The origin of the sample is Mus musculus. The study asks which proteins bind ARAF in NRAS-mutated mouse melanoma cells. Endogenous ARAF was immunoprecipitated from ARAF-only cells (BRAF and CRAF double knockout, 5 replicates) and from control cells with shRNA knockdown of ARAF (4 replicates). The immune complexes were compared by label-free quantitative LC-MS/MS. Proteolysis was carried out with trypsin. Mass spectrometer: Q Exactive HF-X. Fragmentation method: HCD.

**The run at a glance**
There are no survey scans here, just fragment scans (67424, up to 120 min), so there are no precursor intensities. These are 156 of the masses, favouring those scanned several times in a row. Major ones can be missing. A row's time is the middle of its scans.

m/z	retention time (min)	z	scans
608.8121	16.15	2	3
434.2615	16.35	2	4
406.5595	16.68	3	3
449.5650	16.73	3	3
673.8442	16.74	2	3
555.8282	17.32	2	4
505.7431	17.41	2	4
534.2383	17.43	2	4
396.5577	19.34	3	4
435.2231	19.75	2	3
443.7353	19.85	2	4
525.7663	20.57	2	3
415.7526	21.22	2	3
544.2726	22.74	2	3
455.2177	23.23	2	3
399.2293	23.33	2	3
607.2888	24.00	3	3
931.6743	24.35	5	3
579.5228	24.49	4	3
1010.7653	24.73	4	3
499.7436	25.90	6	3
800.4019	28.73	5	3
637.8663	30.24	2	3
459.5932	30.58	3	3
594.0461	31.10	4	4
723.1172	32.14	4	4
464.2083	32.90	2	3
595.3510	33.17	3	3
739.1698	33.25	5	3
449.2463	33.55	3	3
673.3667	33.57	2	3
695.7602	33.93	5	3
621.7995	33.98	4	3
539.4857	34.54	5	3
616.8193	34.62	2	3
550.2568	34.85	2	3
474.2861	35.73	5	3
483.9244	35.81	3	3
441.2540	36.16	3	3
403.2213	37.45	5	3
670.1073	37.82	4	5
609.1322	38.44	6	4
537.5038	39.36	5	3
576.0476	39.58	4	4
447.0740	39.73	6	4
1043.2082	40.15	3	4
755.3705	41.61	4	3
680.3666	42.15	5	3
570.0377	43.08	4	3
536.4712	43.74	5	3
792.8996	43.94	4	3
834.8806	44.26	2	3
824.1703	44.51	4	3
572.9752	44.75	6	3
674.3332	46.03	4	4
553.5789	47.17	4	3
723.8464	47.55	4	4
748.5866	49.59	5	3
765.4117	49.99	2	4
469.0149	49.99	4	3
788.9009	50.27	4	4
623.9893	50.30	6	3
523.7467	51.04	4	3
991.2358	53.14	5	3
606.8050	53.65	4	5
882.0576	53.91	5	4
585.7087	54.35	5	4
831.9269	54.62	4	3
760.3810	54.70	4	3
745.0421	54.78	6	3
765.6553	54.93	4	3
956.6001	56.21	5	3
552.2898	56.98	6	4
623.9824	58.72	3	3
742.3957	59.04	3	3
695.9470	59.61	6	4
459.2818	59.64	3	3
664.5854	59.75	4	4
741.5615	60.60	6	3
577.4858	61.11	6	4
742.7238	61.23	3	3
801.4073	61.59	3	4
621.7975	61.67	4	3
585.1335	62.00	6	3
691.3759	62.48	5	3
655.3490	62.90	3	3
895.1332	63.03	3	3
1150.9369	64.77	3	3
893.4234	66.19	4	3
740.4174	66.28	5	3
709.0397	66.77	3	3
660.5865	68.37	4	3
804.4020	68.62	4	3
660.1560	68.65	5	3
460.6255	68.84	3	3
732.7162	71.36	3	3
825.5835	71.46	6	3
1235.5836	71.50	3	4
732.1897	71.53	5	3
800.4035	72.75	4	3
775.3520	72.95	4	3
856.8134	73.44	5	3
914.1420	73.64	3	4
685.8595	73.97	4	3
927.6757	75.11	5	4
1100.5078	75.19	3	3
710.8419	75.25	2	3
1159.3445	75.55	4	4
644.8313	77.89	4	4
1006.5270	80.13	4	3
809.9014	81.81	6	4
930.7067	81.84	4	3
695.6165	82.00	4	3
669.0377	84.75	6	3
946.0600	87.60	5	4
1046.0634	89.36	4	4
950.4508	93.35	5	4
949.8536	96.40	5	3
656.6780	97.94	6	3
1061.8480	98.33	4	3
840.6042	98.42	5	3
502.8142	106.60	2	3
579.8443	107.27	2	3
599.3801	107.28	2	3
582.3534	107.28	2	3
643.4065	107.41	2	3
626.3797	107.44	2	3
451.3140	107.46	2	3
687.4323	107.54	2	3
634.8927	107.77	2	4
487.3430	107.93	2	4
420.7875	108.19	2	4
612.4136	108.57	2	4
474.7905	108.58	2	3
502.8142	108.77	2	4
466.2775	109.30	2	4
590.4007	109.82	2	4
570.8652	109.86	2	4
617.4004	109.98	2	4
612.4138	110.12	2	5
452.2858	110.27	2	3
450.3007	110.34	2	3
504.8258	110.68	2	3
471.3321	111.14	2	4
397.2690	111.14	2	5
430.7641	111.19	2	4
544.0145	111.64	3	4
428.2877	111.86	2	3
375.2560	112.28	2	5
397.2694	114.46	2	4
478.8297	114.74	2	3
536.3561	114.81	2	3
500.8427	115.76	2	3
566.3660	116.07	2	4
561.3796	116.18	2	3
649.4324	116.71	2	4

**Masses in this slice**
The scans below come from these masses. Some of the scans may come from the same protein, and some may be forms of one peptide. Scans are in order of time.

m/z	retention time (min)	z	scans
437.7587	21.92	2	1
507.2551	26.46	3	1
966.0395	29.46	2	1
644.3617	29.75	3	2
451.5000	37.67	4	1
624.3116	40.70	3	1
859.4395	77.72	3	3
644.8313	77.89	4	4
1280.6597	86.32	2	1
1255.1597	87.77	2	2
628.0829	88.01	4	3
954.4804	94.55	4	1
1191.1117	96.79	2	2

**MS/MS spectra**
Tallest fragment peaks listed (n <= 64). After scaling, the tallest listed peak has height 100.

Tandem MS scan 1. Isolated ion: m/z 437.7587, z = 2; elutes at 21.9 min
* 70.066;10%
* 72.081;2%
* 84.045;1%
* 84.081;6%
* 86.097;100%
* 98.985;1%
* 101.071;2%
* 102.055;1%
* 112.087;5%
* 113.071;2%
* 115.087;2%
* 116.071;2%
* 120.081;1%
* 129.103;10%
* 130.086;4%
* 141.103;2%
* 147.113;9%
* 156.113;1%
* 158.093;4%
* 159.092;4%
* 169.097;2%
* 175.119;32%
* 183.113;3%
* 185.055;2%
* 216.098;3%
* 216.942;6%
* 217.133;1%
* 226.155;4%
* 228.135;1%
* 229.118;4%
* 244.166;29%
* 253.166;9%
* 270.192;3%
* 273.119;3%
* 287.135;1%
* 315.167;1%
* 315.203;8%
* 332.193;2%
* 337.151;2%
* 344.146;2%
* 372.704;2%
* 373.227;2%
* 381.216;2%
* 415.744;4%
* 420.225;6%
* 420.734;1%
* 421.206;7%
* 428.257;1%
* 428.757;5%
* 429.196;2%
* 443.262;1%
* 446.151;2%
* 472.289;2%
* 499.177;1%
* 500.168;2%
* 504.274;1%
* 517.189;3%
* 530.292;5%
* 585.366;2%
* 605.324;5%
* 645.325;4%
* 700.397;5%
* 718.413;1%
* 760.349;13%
What it could be:
* LRTTIDR: 99%
From: 2-oxoglutarate dehydrogenase complex component E1 (Ogdh, Q60597)
Explained peaks: immonium L/I (86.10) | immonium R-NH3 (112.09) | y1-NH3 (158.09) | y1 (175.12) | b4-NH3++ (228.14) | internal ID (229.12) | b2-NH3 (253.17) | b2 (270.19) | y2-NH3 (273.12) | y6-NH3++ (372.70) | y6++ (381.22) | p-H2O++ (428.76) | b4 (472.29) | y4 (504.27) | b5 (585.37) | y5 (605.32) | b6 (700.40)

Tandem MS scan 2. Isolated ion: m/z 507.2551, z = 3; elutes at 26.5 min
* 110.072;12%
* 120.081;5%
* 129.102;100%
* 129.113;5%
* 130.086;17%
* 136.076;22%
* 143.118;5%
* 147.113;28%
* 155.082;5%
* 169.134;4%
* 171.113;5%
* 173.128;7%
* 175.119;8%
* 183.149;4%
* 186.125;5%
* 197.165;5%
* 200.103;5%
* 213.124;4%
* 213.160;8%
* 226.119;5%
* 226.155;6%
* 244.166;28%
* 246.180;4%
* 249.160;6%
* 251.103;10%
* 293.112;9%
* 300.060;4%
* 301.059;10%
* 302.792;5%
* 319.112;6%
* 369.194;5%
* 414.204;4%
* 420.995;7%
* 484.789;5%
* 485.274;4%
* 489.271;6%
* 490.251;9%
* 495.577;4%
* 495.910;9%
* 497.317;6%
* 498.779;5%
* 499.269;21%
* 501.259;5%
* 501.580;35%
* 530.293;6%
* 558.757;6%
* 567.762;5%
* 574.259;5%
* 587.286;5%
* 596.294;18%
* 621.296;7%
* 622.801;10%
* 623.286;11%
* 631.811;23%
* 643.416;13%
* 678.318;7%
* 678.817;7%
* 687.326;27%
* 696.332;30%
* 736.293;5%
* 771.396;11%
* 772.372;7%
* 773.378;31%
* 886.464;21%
What it could be:
* KEAPPMEKPEVVK with a calcium ion in place of two protons (+37.947 Da); the site is not settled: 90%
From: Small ribosomal subunit protein uS19 (Rps15, P62843)
Explained peaks: y1-H2O (129.10) | y1-NH3 (130.09) | y1 (147.11) | y3++ (173.13) | y2 (246.18) | y6++ (369.19) | p-NH3+++ (501.58) | y10-H2O++ (587.29) | y10++ (596.29) | y11-H2O++ (622.80) | y11++ (631.81) | b12-H2O++ (678.32) | b12-NH3++ (678.82) | b12++ (687.33) | y12++ (696.33)

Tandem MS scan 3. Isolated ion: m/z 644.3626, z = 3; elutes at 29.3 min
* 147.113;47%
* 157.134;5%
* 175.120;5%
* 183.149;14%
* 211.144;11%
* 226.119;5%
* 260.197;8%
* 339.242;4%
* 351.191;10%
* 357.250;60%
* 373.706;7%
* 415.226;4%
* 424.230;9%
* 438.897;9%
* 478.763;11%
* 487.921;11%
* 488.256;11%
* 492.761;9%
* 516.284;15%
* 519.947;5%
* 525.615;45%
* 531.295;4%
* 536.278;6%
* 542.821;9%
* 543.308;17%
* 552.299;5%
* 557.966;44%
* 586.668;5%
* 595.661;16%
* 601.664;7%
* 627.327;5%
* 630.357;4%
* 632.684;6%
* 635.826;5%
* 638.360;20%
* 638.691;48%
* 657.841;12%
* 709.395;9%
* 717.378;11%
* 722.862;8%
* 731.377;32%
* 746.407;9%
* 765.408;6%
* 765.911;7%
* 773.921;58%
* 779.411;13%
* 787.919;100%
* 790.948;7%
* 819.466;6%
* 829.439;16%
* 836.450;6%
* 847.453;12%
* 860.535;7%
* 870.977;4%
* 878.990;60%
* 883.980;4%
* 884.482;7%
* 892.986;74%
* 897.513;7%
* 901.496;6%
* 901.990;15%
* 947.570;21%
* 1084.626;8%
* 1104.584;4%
What it could be:
* HGRPGIGATHSSRFIPLK: 99%
From: Small ribosomal subunit protein uS19 (Rps15, P62843)
Explained peaks: y1 (147.11) | internal IP-CO (183.15) | internal IP (211.14) | y2 (260.20) | y3-H2O (339.24) | b3 (351.19) | y3 (357.25) | b8++ (373.71) | b9-H2O++ (415.23) | b9++ (424.23) | b10++ (492.76) | b11++ (536.28) | y9++ (542.82) | p-H2O+++ (638.36) | p-NH3+++ (638.69) | b13++ (657.84) | b14-NH3++ (722.86) | b14++ (731.38) | b8 (746.41) | b15-NH3++ (779.41) | b15++ (787.92) | y15++ (790.95) | b9-H2O (829.44) | b16++ (836.45) | b9 (847.45) | y7 (860.54) | b17-H2O++ (883.98) | b17-NH3++ (884.48) | b17++ (892.99) | y17++ (897.51) | y8 (947.57) | y9 (1084.63)

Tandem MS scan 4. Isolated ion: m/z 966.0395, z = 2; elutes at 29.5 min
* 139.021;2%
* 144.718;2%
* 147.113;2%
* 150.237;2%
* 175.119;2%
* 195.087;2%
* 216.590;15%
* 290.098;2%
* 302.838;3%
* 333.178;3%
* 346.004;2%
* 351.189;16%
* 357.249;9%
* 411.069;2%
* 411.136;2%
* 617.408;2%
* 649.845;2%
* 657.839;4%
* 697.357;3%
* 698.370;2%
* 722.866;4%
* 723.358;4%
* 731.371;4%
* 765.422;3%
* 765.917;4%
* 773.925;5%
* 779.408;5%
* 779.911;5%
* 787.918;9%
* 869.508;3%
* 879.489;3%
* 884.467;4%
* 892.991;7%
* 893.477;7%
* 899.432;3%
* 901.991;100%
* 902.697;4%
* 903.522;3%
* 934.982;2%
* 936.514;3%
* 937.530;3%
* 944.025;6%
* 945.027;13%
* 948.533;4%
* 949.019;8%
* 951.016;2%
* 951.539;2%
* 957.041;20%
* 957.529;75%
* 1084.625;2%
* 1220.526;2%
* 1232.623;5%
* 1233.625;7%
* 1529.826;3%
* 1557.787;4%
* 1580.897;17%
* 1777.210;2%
The same neutral mass as scan 3, at another charge and at about the same time. Recurring here: that scan's b3, b13++, b14++, b15++, b17++, y1, y3 and y9.
What it could be:
* HGRPGIGATHSSRFIPLK: 90%
From: Small ribosomal subunit protein uS19 (Rps15, P62843)
Explained peaks: y1 (147.11) | b2 (195.09) | b3-H2O (333.18) | b3 (351.19) | y3 (357.25) | y5 (617.41) | b13++ (657.84) | b14-NH3++ (722.87) | b14++ (731.37) | b15-NH3++ (779.41) | b15-NH3++ iso1 (779.91) | b15++ (787.92) | b17-NH3++ (884.47) | b17++ (892.99) | p-H2O++ (957.04) | p-NH3++ (957.53) | y9 (1084.63) | y15 (1580.90)

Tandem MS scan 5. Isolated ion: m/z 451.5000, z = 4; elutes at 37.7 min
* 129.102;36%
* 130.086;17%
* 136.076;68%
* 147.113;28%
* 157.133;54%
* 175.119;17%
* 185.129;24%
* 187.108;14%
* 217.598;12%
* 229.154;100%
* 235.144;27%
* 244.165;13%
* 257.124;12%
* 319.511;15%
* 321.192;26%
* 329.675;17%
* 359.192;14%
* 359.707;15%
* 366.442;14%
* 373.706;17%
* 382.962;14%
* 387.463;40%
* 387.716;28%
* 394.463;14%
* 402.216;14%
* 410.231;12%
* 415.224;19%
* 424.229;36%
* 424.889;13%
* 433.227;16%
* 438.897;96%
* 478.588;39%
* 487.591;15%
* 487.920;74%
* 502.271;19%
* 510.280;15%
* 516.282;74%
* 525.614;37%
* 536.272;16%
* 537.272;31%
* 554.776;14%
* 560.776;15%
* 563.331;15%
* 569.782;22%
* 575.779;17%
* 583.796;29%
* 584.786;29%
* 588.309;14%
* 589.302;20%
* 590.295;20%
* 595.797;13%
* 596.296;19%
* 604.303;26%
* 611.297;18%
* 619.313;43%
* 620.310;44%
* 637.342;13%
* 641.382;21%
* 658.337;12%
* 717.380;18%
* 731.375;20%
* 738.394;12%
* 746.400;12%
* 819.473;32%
Relative to scan 3, this peptide measures about 128.10 Da lighter. The peaks in common include that scan's b8, b8++, b9++, b11++ and b14++. Moved by the same mass: that scan's y3 to 229.15 (y2 here), y8 to 819.47 (y7 here).
What it could be:
* HGRPGIGATHSSRFIPL: 55%
From: Small ribosomal subunit protein uS19 (Rps15, P62843), if the peptide is right
Explained peaks: y2 (229.15) | y8+++ (319.51) | b7-NH3++ (329.68) | b8++ (373.71) | b9-H2O++ (415.22) | b9++ (424.23) | b13+++ (438.90) | b14+++ (487.92) | b15+++ (525.61) | b11++ (536.27) | b7-NH3 (658.34) | b14++ (731.38) | b8 (746.40) | y7 (819.47)

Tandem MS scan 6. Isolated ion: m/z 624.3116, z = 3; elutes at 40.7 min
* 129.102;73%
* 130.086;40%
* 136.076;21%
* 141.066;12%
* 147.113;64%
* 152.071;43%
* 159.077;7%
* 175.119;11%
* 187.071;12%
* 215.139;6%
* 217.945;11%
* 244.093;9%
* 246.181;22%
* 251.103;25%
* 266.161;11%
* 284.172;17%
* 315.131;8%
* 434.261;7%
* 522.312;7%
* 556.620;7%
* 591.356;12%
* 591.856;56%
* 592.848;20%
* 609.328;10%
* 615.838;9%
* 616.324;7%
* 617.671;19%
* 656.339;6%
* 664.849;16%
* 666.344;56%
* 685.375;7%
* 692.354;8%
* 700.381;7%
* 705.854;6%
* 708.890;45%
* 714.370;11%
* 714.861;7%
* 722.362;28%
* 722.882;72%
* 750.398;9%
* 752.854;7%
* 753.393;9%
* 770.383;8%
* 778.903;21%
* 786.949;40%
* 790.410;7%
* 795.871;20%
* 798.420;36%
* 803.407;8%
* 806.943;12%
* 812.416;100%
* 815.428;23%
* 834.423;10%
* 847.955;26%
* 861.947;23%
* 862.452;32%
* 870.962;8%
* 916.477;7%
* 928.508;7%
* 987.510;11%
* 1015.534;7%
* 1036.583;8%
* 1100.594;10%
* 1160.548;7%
What it could be:
* ADQLDYENFRHVVHK: 99%
From: THO complex subunit 2 (Thoc2, B1AZI6)
Explained peaks: y1-H2O (129.10) | y1-NH3 (130.09) | immonium Y (136.08) | y1 (147.11) | a2 (159.08) | b2 (187.07) | y2-H2O (266.16) | y2 (284.17) | b3 (315.13) | y10-NH3++ (656.34) | y10++ (664.85) | y11++ (722.36) | y12-NH3++ (770.38) | y12++ (778.90) | y13-NH3++ (834.42) | y8 (1036.58)

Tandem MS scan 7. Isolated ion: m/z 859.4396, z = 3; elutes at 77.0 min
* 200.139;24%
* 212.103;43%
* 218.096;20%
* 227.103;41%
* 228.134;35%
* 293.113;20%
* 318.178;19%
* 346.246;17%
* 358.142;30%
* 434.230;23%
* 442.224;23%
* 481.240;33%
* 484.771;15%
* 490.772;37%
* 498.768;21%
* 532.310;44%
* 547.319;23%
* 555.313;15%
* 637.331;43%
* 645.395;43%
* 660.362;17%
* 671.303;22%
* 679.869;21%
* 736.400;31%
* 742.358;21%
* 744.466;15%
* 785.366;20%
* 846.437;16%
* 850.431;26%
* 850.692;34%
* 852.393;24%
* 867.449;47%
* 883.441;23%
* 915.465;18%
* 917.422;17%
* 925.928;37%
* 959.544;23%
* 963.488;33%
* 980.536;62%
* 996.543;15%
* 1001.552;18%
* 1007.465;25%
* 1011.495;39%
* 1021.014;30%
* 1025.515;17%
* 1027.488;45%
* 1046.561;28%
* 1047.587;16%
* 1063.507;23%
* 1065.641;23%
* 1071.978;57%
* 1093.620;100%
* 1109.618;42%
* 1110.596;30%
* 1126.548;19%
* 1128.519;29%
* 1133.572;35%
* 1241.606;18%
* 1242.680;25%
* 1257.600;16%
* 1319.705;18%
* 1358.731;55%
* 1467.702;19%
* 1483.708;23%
What it could be:
* THLRDMIILPEMVGSM(ox)VGVYNGK: 99%
From: Small ribosomal subunit protein uS19 (Rps15, P62843)
Explained peaks: y3 (318.18) | internal PEM (358.14) | b7++ (434.23) | y8++ (442.22) | y4 (481.24) | b8++ (490.77) | b9++ (547.32) | y6 (637.33) | b11++ (660.36) | y7 (736.40) | y14++ (742.36) | y16-H2O++ (846.44) | b7-NH3 (850.43) | b7 (867.45) | y8 (883.44) | y10-CH4SO (963.49) | b8 (980.54) | y10 (1027.49) | b9 (1093.62) | y11 (1126.55) | y12 (1257.60) | b11 (1319.71) | y14 (1483.71)

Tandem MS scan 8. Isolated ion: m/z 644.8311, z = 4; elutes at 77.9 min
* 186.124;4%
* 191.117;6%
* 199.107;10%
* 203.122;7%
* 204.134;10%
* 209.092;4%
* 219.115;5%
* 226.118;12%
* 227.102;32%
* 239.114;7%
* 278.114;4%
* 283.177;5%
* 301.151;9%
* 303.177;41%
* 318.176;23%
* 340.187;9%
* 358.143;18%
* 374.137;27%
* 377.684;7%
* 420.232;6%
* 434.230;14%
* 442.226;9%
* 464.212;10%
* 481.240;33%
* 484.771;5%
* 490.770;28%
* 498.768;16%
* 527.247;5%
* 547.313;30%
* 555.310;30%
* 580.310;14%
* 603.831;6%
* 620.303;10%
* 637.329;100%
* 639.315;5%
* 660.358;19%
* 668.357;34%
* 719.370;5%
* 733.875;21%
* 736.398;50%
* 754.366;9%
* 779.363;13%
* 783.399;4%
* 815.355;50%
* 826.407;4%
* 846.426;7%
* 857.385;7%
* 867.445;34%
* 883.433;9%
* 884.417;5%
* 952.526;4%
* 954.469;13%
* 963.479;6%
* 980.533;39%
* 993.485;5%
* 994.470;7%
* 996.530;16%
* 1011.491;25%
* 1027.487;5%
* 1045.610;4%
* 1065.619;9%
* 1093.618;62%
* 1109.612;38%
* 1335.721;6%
The same neutral mass as scan 7, in a different charge state. A modification may sit on another residue here, which would move the fragments between the two sites. The peaks in common include scan 7's y3, y4, y6 and y7.
What it could be:
* THLRDM(ox)IILPEMVGSMVGVYNGK: 80%
* THLRDMIILPEM(ox)VGSMVGVYNGK: 15%
Too few site-determining ions to place the modification firmly.
From: Small ribosomal subunit protein uS19 (Rps15, P62843)
Explained peaks, taking the likeliest candidate: y2-H2O (186.12) | internal PE-CO (199.11) | y2 (204.13) | internal PE-H2O (209.09) | internal PE (227.10) | b2 (239.11) | internal YN (278.11) | y3-NH3 (301.15) | y3 (318.18) | internal LPE (340.19) | internal PEM (358.14) | b7++ (442.23) | y4-NH3 (464.21) | y4 (481.24) | b8++ (498.77) | b9++ (555.31) | y5 (580.31) | b10++ (603.83) | y6-NH3 (620.30) | y6 (637.33) | b11++ (668.36) | y7-NH3 (719.37) | b12++ (733.88) | y7 (736.40) | b15-H2O++ (846.43) | y8 (867.45) | y9 (954.47) | y10-H2O (993.49) | y10-NH3 (994.47) | b8 (996.53) | y10 (1011.49) | b9-CH4SO (1045.61) | b9 (1109.61) | b11 (1335.72)

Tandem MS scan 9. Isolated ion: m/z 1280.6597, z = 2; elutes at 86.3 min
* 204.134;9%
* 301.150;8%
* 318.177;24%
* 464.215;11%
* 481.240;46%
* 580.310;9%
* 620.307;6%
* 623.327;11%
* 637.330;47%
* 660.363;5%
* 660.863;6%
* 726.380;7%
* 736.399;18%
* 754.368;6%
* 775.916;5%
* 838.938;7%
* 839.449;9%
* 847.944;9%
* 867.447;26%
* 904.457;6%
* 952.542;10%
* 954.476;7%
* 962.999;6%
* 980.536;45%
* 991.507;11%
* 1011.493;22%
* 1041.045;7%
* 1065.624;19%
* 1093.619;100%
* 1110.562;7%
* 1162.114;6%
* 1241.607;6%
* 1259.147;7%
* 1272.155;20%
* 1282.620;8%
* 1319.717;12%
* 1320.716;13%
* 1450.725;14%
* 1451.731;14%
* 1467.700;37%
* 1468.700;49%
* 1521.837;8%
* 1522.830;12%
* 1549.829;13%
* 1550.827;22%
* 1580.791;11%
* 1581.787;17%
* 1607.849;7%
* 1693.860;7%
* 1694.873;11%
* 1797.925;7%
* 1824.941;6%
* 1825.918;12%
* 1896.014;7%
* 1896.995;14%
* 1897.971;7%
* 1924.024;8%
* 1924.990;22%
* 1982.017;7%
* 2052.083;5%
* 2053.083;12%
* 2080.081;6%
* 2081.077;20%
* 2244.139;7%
Relative to scan 7, the neutral mass is about 15.99 Da lighter. The peaks in common include scan 7's b8, b9, b11, b11++, y3, y4, y6 and y7. Moved by the same mass: scan 7's y10 to 1011.49, y11 to 1110.56, y12 to 1241.61, y14 to 1467.70.
What it could be:
* THLRDMIILPEMVGSMVGVYNGK: 99%
From: Small ribosomal subunit protein uS19 (Rps15, P62843)
Explained peaks: y2 (204.13) | y3-NH3 (301.15) | y3 (318.18) | y4-NH3 (464.22) | y4 (481.24) | y5 (580.31) | y6-NH3 (620.31) | b5 (623.33) | y6 (637.33) | b11++ (660.36) | b11++ iso1 (660.86) | y7 (736.40) | b6 (754.37) | b7 (867.45) | b16-NH3++ (904.46) | a8 (952.54) | y9 (954.48) | b8 (980.54) | y10 (1011.49) | a9 (1065.62) | b9 (1093.62) | y11 (1110.56) | y12 (1241.61) | p-NH3++ (1272.16) | b11 (1319.72) | b11 iso1 (1320.72) | y14 (1467.70) | y14 iso1 (1468.70) | a13 (1521.84) | a13 iso1 (1522.83) | b13 (1549.83) | b13 iso1 (1550.83) | y15 (1580.79) | y15 iso1 (1581.79) | a19 (2052.08) | a19 iso1 (2053.08) | b19 (2080.08)

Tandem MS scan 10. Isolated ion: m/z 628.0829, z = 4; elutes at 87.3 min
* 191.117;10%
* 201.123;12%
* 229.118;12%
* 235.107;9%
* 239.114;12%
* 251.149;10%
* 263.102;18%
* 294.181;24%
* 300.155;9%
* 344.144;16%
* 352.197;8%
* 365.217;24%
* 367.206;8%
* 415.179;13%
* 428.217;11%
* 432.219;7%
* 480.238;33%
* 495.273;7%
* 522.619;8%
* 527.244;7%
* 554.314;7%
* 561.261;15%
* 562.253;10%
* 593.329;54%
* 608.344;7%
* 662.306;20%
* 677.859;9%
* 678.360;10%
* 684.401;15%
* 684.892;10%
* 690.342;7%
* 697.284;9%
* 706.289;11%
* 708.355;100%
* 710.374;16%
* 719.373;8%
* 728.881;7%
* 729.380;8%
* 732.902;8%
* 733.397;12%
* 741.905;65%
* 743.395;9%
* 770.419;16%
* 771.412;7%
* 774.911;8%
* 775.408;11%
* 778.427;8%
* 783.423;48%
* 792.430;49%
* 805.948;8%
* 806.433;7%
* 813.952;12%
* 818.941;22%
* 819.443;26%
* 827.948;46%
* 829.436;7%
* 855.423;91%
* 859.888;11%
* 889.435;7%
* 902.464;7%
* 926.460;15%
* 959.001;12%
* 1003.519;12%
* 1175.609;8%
What it could be:
* KTHLTELQRFLDTAFDLDAFK: 99%
From: 2-oxoglutarate dehydrogenase complex component E1 (Ogdh, Q60597)
Explained peaks: internal LD-CO (201.12) | internal LD (229.12) | internal FD-CO (235.11) | internal TH (239.11) | internal HL (251.15) | internal FD (263.10) | y2 (294.18) | internal LDA (300.16) | internal DLD (344.14) | internal THL (352.20) | y3 (365.22) | b3 (367.21) | internal DLDA (415.18) | y7++ (428.22) | b9++ (554.31) | y5 (593.33) | y6-H2O (690.34) | y6 (708.36) | b12-H2O++ (732.90) | b12-NH3++ (733.40) | b12++ (741.91) | b13-H2O++ (783.42) | b13++ (792.43) | b7-NH3 (806.43) | b14-H2O++ (818.94) | b14-H2O++ iso1 (819.44) | b14++ (827.95) | y7 (855.42) | y8 (926.46) | b16++ (959.00)

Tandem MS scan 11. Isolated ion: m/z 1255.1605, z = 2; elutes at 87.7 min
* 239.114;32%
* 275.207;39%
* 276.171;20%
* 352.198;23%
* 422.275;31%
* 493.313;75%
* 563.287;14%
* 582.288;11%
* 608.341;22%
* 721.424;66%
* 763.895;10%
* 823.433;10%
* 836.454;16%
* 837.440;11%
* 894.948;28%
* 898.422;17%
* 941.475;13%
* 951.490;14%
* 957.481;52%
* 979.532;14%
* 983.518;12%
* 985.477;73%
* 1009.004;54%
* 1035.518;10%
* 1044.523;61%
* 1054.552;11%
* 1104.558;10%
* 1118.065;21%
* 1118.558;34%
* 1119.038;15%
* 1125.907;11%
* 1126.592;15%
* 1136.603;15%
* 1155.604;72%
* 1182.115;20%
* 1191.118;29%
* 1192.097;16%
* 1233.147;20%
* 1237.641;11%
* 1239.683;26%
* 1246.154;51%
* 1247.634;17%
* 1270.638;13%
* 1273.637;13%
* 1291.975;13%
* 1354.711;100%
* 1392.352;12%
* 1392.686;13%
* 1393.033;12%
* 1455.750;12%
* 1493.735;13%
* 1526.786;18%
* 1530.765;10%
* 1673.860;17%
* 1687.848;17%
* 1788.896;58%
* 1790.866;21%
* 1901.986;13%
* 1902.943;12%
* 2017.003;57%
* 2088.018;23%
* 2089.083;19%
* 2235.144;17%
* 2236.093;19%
What it could be:
* THLTELQRFLDTAFDLDAFKK: 95%
From: 2-oxoglutarate dehydrogenase complex component E1 (Ogdh, Q60597)
Explained peaks: b2 (239.11) | y2 (275.21) | internal FK (276.17) | b3 (352.20) | y3 (422.28) | y4 (493.31) | b5 (582.29) | y5 (608.34) | y6 (721.42) | b13++ (763.90) | b7 (823.43) | y7 (836.45) | b14++ (837.44) | b15++ (894.95) | b16++ (951.49) | b8 (979.53) | y8 (983.52) | b17++ (1009.00) | b18-H2O++ (1035.52) | b18++ (1044.52) | y9 (1054.55) | b19++ (1118.07) | b19++ iso1 (1118.56) | b9 (1126.59) | y10 (1155.60) | b20++ (1182.12) | b10 (1239.68) | p-H2O++ (1246.15) | y11 (1270.64) | b11 (1354.71) | b12 (1455.75) | b13 (1526.79) | y13 (1530.77) | b14 (1673.86) | b15 (1788.90) | b16 (1901.99) | b17 (2017.00) | b18 (2088.02)

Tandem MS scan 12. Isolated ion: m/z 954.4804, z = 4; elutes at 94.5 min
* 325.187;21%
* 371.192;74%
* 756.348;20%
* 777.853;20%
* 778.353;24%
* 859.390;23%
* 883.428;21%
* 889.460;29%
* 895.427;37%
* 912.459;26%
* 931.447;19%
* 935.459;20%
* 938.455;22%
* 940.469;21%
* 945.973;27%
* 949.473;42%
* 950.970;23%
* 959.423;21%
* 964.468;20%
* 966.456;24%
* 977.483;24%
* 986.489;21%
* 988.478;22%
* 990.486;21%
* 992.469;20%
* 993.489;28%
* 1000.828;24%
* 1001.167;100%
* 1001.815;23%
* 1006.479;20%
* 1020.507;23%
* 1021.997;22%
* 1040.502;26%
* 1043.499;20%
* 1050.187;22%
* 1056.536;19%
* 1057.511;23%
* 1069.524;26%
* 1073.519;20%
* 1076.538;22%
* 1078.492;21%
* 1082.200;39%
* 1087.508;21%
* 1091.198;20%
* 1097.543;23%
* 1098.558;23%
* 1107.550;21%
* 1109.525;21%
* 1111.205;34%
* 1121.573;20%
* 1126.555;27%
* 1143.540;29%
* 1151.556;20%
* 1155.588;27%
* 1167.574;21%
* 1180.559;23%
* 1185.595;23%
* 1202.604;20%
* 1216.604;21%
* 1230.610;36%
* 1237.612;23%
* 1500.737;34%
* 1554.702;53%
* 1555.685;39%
What it could be:
* IEQLSPFPFDLLLKEAQKYPNAELAWCQEEHK: 90%
From: 2-oxoglutarate dehydrogenase complex component E1 (Ogdh, Q60597)
Explained peaks: b3 (371.19) | y13++ (777.85) | y13++ iso1 (778.35) | y14++ (859.39) | y7 (959.42) | y25+++ (1000.83) | y18-H2O++ (1078.49) | y27+++ (1082.20) | y18++ (1087.51) | y28+++ (1111.21) | y9 (1143.54) | y19++ (1151.56) | y25++ (1500.74) | y13 (1554.70)

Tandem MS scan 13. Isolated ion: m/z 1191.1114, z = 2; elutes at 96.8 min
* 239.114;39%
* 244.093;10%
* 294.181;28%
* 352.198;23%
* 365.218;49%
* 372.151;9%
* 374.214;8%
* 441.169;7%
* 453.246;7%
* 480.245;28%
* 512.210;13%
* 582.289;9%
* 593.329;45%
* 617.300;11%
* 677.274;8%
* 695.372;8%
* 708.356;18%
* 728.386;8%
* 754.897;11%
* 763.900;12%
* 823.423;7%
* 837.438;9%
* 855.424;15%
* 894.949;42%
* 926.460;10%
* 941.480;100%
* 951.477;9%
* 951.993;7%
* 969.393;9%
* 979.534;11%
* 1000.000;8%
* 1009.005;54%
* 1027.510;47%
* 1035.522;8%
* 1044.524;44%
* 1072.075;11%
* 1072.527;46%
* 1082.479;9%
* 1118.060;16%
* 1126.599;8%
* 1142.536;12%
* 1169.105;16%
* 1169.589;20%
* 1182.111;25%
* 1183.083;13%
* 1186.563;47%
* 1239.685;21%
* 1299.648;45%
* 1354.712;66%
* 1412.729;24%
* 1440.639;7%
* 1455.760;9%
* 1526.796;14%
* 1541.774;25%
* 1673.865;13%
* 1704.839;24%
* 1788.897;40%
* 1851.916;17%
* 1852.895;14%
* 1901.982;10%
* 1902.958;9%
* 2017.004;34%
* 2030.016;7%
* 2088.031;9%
Compared with scan 10, the neutral mass is about 128.09 Da lighter. The peaks in common include that scan's y2, y3, y5, y6, y7 and y8. Shifted by that mass, divided by the ion's charge: that scan's b3 to 239.11 (b2 here), b13++ to 728.39 (b12++ here), b14++ to 763.90 (b13++ here), b16++ to 894.95 (b15++ here).
What it could be:
* THLTELQRFLDTAFDLDAFK: 99%
From: 2-oxoglutarate dehydrogenase complex component E1 (Ogdh, Q60597)
Explained peaks: b2 (239.11) | y2 (294.18) | b3 (352.20) | y3 (365.22) | b4 (453.25) | y4 (480.25) | b5 (582.29) | y5 (593.33) | b6 (695.37) | y6 (708.36) | b12++ (728.39) | b13-H2O++ (754.90) | b13++ (763.90) | b7 (823.42) | b14++ (837.44) | y7 (855.42) | b15++ (894.95) | y8 (926.46) | b8 (979.53) | b17-H2O++ (1000.00) | b17++ (1009.01) | y9 (1027.51) | b18-H2O++ (1035.52) | b18++ (1044.52) | b19++ (1118.06) | b9 (1126.60) | y10 (1142.54) | p-H2O++ (1182.11) | b10 (1239.69) | b11 (1354.71) | b12 (1455.76) | b13 (1526.80) | y13-NH3 (1541.77) | b14 (1673.87) | b15 (1788.90) | b16 (1901.98) | b17 (2017.00) | y17 (2030.02) | b18 (2088.03)

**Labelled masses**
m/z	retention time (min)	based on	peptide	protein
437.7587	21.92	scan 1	LRTTIDR	Ogdh
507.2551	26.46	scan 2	KEAPPMEKPEVVK and a calcium ion in place of two protons (+37.947 Da), position not fixed by the fragments	Rps15
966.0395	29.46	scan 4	HGRPGIGATHSSRFIPLK	Rps15
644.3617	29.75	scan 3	HGRPGIGATHSSRFIPLK	Rps15
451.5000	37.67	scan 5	HGRPGIGATHSSRFIPL (uncertain)	Rps15, if the peptide is right
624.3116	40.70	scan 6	ADQLDYENFRHVVHK	Thoc2
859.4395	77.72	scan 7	THLRDMIILPEMVGSM(ox)VGVYNGK	Rps15
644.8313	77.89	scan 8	THLRDM(ox)IILPEMVGSMVGVYNGK (site uncertain)	Rps15
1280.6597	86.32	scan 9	THLRDMIILPEMVGSMVGVYNGK	Rps15
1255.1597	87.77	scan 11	THLTELQRFLDTAFDLDAFKK	Ogdh
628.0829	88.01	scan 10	KTHLTELQRFLDTAFDLDAFK	Ogdh
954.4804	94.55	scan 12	IEQLSPFPFDLLLKEAQKYPNAELAWCQEEHK	Ogdh
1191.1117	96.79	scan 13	THLTELQRFLDTAFDLDAFK	Ogdh

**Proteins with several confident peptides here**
- Scans 1, 10, 11, 12 and 13: 5 peptides of 2-oxoglutarate dehydrogenase complex component E1 (Ogdh, Q60597). These scans cover residues 930-961, 973-979 and 1000-1021 of its 1023 residues.
- Scans 2, 3, 4, 7, 8 and 9: 3 peptides of Small ribosomal subunit protein uS19 (Rps15, P62843). These scans cover residues 65-100 and 128-145 of its 145 residues. Scan 5 may belong here too.